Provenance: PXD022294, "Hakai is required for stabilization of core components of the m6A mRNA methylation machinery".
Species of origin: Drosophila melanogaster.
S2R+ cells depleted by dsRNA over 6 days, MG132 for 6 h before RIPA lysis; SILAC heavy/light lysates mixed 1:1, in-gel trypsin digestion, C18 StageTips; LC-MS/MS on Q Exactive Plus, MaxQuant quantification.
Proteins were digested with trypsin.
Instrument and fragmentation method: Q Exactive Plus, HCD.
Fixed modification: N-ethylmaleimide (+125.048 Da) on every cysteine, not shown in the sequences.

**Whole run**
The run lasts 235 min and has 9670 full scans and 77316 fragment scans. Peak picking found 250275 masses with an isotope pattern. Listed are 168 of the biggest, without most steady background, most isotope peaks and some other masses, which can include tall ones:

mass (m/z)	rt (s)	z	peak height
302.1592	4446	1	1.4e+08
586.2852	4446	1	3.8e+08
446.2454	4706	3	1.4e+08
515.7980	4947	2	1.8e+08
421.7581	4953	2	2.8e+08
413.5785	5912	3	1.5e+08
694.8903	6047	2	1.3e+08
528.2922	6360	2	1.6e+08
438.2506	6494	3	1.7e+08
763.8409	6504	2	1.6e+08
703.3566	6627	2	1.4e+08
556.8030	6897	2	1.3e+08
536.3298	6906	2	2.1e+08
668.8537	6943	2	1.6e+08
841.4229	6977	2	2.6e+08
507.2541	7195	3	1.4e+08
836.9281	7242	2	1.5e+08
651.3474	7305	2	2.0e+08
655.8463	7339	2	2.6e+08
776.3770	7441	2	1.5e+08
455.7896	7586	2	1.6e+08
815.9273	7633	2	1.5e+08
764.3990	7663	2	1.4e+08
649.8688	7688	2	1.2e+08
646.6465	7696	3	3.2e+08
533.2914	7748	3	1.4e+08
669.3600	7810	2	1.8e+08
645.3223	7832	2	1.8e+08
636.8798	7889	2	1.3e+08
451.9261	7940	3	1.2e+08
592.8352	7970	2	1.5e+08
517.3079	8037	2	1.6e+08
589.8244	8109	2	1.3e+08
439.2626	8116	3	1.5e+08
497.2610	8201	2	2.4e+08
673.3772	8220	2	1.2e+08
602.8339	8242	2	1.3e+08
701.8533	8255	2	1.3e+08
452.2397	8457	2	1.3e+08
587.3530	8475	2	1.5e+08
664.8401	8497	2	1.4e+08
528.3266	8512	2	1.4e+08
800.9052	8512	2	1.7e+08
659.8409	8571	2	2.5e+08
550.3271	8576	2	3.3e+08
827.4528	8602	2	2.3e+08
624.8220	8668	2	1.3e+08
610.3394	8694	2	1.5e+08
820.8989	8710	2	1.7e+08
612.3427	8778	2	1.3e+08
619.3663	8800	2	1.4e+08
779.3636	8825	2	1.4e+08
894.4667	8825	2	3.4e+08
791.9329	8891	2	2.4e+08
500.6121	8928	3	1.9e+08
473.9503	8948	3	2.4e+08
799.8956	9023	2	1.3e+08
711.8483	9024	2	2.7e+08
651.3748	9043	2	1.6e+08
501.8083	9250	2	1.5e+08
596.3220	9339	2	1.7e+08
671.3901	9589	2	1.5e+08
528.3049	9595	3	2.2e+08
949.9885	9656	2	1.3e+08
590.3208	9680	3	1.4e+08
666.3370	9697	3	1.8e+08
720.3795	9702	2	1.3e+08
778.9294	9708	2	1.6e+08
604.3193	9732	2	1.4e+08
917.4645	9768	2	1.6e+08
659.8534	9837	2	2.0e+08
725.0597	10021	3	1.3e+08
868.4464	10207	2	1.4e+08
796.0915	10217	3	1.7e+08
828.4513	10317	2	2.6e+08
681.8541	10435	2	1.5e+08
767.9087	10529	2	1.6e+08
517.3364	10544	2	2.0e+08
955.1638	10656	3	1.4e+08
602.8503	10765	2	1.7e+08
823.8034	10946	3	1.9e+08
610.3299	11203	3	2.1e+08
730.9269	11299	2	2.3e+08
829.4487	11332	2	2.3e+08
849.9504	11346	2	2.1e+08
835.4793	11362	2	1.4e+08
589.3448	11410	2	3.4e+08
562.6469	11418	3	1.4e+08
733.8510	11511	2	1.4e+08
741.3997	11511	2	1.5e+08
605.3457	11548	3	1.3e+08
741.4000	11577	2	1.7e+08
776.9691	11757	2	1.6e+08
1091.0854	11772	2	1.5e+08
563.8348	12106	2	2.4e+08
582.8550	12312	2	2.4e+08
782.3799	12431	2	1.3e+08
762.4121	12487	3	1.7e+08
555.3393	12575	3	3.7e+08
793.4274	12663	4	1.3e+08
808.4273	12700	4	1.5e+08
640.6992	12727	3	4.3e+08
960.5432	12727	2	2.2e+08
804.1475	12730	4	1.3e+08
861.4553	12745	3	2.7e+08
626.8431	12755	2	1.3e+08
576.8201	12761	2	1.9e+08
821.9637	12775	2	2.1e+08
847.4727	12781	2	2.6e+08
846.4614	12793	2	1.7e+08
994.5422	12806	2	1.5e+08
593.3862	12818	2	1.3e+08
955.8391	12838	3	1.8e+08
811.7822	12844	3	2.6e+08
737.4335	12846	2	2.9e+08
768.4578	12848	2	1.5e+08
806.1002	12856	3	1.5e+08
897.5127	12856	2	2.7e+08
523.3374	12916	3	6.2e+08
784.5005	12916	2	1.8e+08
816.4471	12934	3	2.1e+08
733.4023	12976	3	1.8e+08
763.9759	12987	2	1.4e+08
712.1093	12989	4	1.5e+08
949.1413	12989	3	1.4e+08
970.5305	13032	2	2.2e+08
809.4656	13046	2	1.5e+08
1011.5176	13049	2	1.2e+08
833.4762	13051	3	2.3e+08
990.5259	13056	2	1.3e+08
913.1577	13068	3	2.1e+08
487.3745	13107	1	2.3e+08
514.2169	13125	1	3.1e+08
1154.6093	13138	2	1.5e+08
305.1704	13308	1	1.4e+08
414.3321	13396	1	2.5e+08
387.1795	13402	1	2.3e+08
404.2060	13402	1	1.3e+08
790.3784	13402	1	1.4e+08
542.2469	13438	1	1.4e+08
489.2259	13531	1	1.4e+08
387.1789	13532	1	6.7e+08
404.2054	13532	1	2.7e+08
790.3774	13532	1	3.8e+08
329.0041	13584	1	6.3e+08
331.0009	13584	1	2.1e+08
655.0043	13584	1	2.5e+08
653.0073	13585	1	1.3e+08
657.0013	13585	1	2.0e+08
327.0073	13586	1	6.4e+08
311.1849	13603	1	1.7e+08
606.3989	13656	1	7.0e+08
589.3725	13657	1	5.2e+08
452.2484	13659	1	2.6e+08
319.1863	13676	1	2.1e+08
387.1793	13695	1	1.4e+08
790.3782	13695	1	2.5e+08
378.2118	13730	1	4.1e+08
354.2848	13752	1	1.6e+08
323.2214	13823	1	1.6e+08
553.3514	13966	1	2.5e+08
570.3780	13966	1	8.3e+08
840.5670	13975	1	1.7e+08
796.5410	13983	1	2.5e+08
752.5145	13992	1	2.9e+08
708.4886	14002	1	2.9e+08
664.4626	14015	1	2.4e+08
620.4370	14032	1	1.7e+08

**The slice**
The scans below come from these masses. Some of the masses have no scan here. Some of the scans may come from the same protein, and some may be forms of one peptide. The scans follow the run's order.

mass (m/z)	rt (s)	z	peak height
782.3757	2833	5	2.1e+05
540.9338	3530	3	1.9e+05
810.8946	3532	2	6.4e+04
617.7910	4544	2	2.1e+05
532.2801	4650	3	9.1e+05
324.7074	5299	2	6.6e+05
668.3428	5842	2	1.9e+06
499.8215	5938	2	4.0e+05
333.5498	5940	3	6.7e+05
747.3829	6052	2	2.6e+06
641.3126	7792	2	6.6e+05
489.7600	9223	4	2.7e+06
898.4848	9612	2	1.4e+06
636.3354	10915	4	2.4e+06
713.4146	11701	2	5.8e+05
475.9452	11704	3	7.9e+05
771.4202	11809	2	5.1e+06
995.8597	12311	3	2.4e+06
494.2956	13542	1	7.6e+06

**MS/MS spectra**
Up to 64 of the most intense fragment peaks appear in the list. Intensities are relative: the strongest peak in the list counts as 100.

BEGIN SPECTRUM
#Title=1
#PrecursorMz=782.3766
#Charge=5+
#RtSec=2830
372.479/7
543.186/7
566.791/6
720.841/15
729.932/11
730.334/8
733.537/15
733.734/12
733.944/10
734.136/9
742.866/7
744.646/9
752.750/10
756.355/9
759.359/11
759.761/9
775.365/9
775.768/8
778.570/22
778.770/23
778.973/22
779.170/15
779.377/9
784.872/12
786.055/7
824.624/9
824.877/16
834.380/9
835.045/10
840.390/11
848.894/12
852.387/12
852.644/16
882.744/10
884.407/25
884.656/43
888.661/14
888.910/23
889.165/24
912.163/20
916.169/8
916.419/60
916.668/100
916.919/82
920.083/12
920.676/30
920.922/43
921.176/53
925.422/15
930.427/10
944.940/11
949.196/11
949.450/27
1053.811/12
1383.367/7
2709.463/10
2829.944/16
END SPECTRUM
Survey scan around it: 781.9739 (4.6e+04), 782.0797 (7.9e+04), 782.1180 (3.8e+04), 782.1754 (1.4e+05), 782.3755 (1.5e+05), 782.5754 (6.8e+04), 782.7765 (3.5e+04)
Best match: unknown

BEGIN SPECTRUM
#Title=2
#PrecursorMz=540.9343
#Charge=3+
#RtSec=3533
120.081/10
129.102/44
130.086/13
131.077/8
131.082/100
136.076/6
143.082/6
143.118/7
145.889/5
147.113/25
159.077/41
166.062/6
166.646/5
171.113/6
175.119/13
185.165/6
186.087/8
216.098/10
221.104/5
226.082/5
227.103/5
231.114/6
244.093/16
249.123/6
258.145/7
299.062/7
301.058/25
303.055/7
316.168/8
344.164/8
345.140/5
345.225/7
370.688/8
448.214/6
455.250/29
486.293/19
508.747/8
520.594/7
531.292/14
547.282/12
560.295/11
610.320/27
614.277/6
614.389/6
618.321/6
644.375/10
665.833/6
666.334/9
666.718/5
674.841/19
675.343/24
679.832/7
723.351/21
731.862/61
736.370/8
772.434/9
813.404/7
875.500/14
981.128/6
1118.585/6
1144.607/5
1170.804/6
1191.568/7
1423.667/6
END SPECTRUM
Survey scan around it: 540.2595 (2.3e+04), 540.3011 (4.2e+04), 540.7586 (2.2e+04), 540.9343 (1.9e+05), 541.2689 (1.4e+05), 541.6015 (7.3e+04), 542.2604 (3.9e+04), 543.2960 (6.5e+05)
Best match: SANETNEFNKPIEK (0.99)
From: WASH complex subunit 2 (FAM21, A1ZBW7)
Fragment ions: 147.113: y1; 486.293: y4; 614.389: y5; 875.500: y7; 1118.585: y9; 610.320: y10++; 674.841: y11++; 731.862: y12++; 159.077: b2; 129.102: y1-H2O; 130.086: y1-NH3; 258.145: y2-H2O; 665.833: y11-H2O++; 666.334: y11-NH3++; 723.351: y12-NH3++; 131.082: a2; 186.087: int. AN; 216.098: int. TN; 226.082: int. NE-H2O; 244.093: int. NE; 345.140: int. NET; 120.081: F immonium; 675.343: y11++ 13C

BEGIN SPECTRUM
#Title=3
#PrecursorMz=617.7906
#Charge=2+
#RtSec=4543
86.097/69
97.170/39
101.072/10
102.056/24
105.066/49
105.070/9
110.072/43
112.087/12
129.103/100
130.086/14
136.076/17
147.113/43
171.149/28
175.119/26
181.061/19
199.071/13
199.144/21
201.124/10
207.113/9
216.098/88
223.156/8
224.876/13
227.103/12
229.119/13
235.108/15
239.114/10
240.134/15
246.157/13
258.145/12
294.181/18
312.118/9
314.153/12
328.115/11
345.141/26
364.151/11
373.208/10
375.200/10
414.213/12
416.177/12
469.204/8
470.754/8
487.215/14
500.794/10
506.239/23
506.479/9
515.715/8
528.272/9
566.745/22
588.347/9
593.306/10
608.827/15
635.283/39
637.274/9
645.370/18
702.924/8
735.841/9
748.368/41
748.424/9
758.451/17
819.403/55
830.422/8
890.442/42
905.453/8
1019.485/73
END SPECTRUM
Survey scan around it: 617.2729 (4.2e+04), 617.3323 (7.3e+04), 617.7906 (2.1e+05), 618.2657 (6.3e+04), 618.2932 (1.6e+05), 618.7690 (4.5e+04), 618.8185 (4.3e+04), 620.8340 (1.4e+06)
Best match: SQEAALEMEAR (0.99)
From: Protein disks lost (dlt, Q8T626)
Fragment ions: 175.119: y1; 246.157: y2; 375.200: y3; 506.239: y4; 635.283: y5; 748.368: y6; 819.403: y7; 890.442: y8; 1019.485: y9; 216.098: b2; 345.141: b3; 416.177: b4; 487.215: b5; 199.071: b2-NH3; 328.115: b3-NH3; 469.204: b5-H2O; 86.097: L/I immonium; 101.072: Q immonium; 102.056: E immonium; 112.087: R-NH3 immonium

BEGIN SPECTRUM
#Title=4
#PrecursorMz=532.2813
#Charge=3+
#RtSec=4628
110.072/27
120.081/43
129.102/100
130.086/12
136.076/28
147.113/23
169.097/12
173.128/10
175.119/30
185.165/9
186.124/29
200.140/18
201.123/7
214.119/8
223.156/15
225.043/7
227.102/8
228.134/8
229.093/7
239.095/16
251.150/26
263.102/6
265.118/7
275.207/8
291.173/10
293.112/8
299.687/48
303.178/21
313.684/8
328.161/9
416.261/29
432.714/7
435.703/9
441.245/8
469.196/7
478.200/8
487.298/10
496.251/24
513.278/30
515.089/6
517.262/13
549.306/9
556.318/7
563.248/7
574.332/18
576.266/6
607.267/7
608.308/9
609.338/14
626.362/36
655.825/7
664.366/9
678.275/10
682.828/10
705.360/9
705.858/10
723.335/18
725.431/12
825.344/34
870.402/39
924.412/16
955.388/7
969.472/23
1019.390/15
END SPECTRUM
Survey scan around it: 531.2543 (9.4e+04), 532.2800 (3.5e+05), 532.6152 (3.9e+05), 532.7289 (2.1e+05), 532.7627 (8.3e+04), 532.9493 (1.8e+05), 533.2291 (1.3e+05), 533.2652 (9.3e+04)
Best match: unknown

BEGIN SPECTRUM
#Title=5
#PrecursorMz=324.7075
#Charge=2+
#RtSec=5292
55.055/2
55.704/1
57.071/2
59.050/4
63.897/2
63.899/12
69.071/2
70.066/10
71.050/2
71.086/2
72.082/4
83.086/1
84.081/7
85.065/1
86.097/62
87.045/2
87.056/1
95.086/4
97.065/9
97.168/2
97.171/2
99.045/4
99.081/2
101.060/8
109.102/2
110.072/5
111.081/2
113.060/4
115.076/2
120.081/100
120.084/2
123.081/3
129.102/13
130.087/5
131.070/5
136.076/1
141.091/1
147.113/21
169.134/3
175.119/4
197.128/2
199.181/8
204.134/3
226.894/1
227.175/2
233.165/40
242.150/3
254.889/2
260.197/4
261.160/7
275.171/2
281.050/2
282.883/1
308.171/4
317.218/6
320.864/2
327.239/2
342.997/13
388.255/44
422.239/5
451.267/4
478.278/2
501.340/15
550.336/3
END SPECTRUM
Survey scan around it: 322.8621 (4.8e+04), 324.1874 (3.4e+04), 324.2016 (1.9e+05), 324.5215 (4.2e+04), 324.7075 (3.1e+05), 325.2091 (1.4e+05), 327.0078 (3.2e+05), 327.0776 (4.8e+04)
Best match: unknown

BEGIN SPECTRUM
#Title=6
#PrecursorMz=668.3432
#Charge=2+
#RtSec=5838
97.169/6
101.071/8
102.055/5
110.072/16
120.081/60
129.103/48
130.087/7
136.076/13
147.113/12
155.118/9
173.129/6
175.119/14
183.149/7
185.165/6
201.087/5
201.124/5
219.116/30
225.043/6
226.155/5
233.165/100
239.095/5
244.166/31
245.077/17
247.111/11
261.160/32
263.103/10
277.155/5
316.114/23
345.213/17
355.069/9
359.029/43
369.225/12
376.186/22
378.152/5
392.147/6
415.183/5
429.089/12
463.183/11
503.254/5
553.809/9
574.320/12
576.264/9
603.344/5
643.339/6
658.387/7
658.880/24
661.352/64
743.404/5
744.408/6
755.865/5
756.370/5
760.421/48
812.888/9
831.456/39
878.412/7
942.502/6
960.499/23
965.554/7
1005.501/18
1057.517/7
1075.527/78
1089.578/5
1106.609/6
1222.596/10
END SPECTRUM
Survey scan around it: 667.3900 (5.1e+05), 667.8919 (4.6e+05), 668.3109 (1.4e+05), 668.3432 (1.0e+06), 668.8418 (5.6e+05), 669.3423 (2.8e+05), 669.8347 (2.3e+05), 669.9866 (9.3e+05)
Best match: LFDEAVSTQTPK (0.99)
From: WASH complex subunit 2 (FAM21, A1ZBW7)
Fragment ions: 147.113: y1; 244.166: y2; 345.213: y3; 574.320: y5; 661.352: y6; 760.421: y7; 831.456: y8; 960.499: y9; 1075.527: y10; 1222.596: y11; 261.160: b2; 376.186: b3; 576.264: b5; 129.103: y1-H2O; 130.087: y1-NH3; 226.155: y2-H2O; 643.339: y6-H2O; 1057.517: y10-H2O; 233.165: a2; 201.087: int. EA; 245.077: int. DE; 263.103: int. FD; 316.114: int. DEA; 392.147: int. FDE; 415.183: int. DEAV; 463.183: int. FDEA; 101.071: Q immonium; 102.055: E immonium; 120.081: F immonium

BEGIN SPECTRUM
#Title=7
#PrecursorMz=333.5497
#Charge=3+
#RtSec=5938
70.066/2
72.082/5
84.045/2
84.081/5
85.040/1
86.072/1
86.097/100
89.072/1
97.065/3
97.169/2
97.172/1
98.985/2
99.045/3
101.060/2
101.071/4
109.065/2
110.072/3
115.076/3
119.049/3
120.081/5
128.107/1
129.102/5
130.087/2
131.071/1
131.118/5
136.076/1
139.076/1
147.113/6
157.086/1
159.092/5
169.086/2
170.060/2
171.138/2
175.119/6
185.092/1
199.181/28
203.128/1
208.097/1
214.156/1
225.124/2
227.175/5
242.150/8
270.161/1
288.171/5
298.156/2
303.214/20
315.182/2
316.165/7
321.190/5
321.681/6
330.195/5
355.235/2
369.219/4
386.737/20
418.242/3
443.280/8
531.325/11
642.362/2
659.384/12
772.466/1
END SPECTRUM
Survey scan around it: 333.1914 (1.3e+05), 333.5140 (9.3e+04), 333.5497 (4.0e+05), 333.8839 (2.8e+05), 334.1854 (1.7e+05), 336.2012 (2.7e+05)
Best match: LLLQLDKR (0.99)
From: Protein disks lost (dlt, Q8T626)
Fragment ions: 175.119: y1; 303.214: y2; 418.242: y3; 531.325: y4; 659.384: y5; 330.195: y5++; 772.466: y6; 386.737: y6++; 443.280: y7++; 227.175: b2; 642.362: y5-NH3; 321.190: y5-H2O++; 321.681: y5-NH3++; 199.181: a2; 214.156: int. LQ-CO; 242.150: int. LQ; 355.235: int. LLQ; 84.045: Q-NH3 immonium; 84.081: K-NH3 immonium; 86.097: L/I immonium; 101.071: Q immonium

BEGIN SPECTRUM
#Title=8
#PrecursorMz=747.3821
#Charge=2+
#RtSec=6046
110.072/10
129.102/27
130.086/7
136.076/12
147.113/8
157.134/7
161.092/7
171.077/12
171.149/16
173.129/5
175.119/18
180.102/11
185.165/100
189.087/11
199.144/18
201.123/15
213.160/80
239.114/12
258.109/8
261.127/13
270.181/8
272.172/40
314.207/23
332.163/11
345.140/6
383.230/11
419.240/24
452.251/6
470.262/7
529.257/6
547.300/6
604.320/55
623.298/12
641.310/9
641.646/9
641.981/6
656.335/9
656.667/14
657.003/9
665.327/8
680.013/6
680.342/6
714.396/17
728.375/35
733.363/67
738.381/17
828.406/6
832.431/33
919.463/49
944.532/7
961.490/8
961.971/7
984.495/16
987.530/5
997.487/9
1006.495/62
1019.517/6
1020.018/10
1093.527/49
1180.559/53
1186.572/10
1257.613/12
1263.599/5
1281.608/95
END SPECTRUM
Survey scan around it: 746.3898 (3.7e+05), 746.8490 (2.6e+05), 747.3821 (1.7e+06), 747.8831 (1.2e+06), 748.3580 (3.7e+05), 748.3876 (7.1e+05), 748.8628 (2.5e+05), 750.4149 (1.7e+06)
Best match: LVTSSSSVEGQFPR (0.99)
From: Protein disks lost (dlt, Q8T626)
Fragment ions: 175.119: y1; 272.172: y2; 419.240: y3; 547.300: y4; 604.320: y5; 733.363: y6; 832.431: y7; 919.463: y8; 1006.495: y9; 1093.527: y10; 1180.559: y11; 1281.608: y12; 641.310: y12++; 213.160: b2; 314.207: b3; 1263.599: y12-H2O; 383.230: b4-H2O; 470.262: b5-H2O; 185.165: a2; 738.381: precursor-H2O++; 161.092: int. TS-CO; 171.077: int. TS-H2O; 173.129: int. VT-CO; 189.087: int. TS; 201.123: int. VT

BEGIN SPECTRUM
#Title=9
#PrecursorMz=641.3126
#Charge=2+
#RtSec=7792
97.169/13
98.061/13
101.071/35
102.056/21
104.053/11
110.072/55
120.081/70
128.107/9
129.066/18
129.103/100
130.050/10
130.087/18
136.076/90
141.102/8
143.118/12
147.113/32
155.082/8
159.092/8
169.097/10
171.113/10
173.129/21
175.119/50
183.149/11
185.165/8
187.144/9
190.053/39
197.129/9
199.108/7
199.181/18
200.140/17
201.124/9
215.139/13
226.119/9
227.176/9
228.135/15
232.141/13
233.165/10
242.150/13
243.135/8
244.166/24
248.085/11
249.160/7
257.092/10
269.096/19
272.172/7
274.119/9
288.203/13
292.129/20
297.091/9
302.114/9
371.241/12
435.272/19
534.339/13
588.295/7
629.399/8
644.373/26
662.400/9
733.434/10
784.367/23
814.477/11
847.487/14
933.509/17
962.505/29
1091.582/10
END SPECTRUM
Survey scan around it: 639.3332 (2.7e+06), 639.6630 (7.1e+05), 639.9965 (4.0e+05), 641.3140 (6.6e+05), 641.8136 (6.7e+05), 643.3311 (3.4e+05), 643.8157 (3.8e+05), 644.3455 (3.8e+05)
Best match: unassigned

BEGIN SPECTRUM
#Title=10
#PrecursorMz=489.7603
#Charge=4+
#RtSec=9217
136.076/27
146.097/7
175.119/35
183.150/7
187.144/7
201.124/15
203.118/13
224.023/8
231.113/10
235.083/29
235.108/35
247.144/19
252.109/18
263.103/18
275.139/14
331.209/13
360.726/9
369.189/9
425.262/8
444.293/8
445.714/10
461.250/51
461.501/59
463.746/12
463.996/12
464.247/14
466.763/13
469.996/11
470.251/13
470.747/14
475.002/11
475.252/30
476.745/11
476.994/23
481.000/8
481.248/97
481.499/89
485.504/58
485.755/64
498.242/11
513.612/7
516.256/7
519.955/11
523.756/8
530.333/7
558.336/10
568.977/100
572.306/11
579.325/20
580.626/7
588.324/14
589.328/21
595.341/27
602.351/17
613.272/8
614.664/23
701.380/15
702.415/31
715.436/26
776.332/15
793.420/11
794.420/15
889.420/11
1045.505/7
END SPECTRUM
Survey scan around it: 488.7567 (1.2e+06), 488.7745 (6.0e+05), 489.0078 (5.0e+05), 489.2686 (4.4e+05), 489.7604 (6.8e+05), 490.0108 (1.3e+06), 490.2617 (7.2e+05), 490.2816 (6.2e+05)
Best match: NHFRPDFNLREILER (0.99)
From: Protein disks lost (dlt, Q8T626)
Fragment ions: 175.119: y1; 530.333: y4; 595.341: y9++; 701.380: y11++; 519.955: y12+++; 568.977: y13+++; 614.664: y14+++; 461.250: y14++++; 252.109: b2; 235.083: b2-NH3; 485.504: precursor-NH3++++; 369.189: int. RPD; 516.256: int. FRPD; 461.501: y14++++ 13C; 485.755: precursor-NH3++++ 13C

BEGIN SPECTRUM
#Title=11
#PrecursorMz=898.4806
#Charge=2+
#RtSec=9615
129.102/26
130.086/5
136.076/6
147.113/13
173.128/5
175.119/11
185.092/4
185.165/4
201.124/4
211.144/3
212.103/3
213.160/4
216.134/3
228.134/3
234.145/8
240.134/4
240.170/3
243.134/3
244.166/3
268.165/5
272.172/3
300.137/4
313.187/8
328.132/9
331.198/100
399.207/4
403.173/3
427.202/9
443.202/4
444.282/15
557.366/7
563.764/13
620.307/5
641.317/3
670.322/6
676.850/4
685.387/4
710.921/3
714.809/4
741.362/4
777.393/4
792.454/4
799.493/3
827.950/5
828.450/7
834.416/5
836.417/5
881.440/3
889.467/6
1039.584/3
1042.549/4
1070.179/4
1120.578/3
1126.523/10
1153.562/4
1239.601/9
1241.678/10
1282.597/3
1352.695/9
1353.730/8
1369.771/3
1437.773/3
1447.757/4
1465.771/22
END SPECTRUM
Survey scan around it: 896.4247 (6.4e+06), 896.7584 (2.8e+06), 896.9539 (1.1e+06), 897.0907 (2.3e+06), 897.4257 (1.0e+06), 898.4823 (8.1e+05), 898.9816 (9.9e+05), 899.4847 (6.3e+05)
Best match: CVVKDAQQEILLPSK (0.99)
From: Protein disks lost (dlt, Q8T626)
Fragment ions: 147.113: y1; 234.145: y2; 331.198: y3; 444.282: y4; 557.366: y5; 799.493: y7; 1241.678: y11; 1369.771: y12; 685.387: y12++; 328.132: b2; 427.202: b3; 670.322: b5; 741.362: b6; 1126.523: b9; 563.764: b9++; 1239.601: b10; 620.307: b10++; 1352.695: b11; 676.850: b11++; 1465.771: b12; 129.102: y1-H2O; 130.086: y1-NH3; 216.134: y2-H2O; 313.187: y3-H2O; 1447.757: b12-H2O; 300.137: a2; 399.207: a3; 1437.773: a12; 185.092: int. PS; 211.144: int. LP; 243.134: int. EI

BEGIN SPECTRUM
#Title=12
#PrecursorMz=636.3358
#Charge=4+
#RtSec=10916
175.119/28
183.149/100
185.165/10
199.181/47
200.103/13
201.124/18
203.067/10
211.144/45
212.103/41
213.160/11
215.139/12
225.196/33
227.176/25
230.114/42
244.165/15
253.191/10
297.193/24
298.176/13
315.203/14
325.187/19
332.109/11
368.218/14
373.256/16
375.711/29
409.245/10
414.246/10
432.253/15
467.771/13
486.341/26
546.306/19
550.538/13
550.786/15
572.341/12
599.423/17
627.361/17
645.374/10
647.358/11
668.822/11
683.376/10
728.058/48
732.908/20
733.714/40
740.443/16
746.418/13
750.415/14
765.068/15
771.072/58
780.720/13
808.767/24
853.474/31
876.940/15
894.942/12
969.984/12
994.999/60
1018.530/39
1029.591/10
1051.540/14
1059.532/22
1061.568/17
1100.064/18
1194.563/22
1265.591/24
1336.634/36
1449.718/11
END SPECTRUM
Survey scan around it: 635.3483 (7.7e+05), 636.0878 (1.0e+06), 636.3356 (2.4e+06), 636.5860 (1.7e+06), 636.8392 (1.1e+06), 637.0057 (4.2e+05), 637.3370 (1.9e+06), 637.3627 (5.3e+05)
Best match: unassigned

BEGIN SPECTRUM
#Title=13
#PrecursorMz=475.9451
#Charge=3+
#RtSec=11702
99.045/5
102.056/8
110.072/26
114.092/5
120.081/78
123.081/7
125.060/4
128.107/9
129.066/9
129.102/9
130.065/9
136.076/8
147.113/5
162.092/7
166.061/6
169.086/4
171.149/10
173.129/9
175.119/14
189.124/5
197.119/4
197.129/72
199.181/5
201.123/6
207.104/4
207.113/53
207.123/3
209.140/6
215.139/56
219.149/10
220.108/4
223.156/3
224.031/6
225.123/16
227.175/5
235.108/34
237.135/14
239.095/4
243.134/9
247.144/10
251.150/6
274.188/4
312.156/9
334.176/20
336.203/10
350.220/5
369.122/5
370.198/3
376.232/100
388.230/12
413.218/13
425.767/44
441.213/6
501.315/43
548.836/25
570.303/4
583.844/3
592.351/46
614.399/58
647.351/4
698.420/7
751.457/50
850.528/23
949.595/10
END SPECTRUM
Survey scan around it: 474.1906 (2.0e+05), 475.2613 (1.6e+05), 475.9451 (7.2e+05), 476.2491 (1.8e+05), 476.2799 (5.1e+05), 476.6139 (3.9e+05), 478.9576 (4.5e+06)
Best match: ELSFVVHLLNVR (0.99)
From: Protein disks lost (dlt, Q8T626)
Fragment ions: 175.119: y1; 274.188: y2; 388.230: y3; 501.315: y4; 614.399: y5; 751.457: y6; 376.232: y6++; 850.528: y7; 425.767: y7++; 949.595: y8; 548.836: y9++; 592.351: y10++; 243.134: b2; 583.844: y10-NH3++; 225.123: b2-H2O; 312.156: b3-H2O; 102.056: a1; 215.139: a2; 173.129: int. LS-CO; 199.181: int. LL-CO; 201.123: int. LS; 207.113: int. SF-CO; 209.140: int. VH-CO; 219.149: int. FV-CO; 223.156: int. HL-CO; 227.175: int. LL; 235.108: int. SF; 237.135: int. VH; 247.144: int. FV; 251.150: int. HL; 334.176: int. SFV; 336.203: int. VVH; 350.220: int. VHL; 110.072: H immonium; 120.081: F immonium

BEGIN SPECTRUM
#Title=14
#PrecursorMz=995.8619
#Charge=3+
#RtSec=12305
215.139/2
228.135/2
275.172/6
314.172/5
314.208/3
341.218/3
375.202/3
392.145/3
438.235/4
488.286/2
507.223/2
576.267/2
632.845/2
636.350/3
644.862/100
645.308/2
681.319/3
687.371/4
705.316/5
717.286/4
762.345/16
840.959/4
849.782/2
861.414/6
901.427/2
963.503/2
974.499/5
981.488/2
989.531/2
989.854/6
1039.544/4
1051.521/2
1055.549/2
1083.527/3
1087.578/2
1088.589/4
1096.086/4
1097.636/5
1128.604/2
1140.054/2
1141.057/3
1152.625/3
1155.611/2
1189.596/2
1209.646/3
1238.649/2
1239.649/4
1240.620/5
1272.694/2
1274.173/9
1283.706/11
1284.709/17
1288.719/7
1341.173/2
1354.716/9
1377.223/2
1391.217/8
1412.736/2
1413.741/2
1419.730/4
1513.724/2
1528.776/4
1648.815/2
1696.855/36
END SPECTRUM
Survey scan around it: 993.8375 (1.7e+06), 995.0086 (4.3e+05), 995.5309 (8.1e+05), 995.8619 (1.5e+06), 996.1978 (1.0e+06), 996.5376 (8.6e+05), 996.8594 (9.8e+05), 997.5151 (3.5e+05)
Best match: no reliable match

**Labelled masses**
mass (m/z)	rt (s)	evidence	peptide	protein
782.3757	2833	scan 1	unknown	-
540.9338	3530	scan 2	SANETNEFNKPIEK	FAM21
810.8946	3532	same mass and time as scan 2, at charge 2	SANETNEFNKPIEK	FAM21
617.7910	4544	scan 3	SQEAALEMEAR	dlt
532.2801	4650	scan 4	unknown	-
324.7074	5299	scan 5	unknown	-
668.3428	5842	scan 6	LFDEAVSTQTPK	FAM21
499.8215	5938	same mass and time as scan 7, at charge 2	LLLQLDKR	dlt
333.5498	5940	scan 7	LLLQLDKR	dlt
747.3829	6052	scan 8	LVTSSSSVEGQFPR	dlt
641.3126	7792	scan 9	unknown	-
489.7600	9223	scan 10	NHFRPDFNLREILER	dlt
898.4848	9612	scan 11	CVVKDAQQEILLPSK	dlt
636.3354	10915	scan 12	unknown	-
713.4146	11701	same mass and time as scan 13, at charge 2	ELSFVVHLLNVR	dlt
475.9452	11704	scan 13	ELSFVVHLLNVR	dlt
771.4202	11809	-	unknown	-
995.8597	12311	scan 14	unknown	-
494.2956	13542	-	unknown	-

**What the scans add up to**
- Scans 2 and 6: 2 peptides of WASH complex subunit 2 (FAM21, A1ZBW7). These scans cover residues 324-335 and 721-734 of its 1469 residues.
- Scans 3, 7, 8, 10, 11 and 13: 6 peptides of Protein disks lost (dlt, Q8T626). These scans cover residues 259-269, 337-348, 386-393, 549-562, 668-682 and 885-899 of its 1240 residues.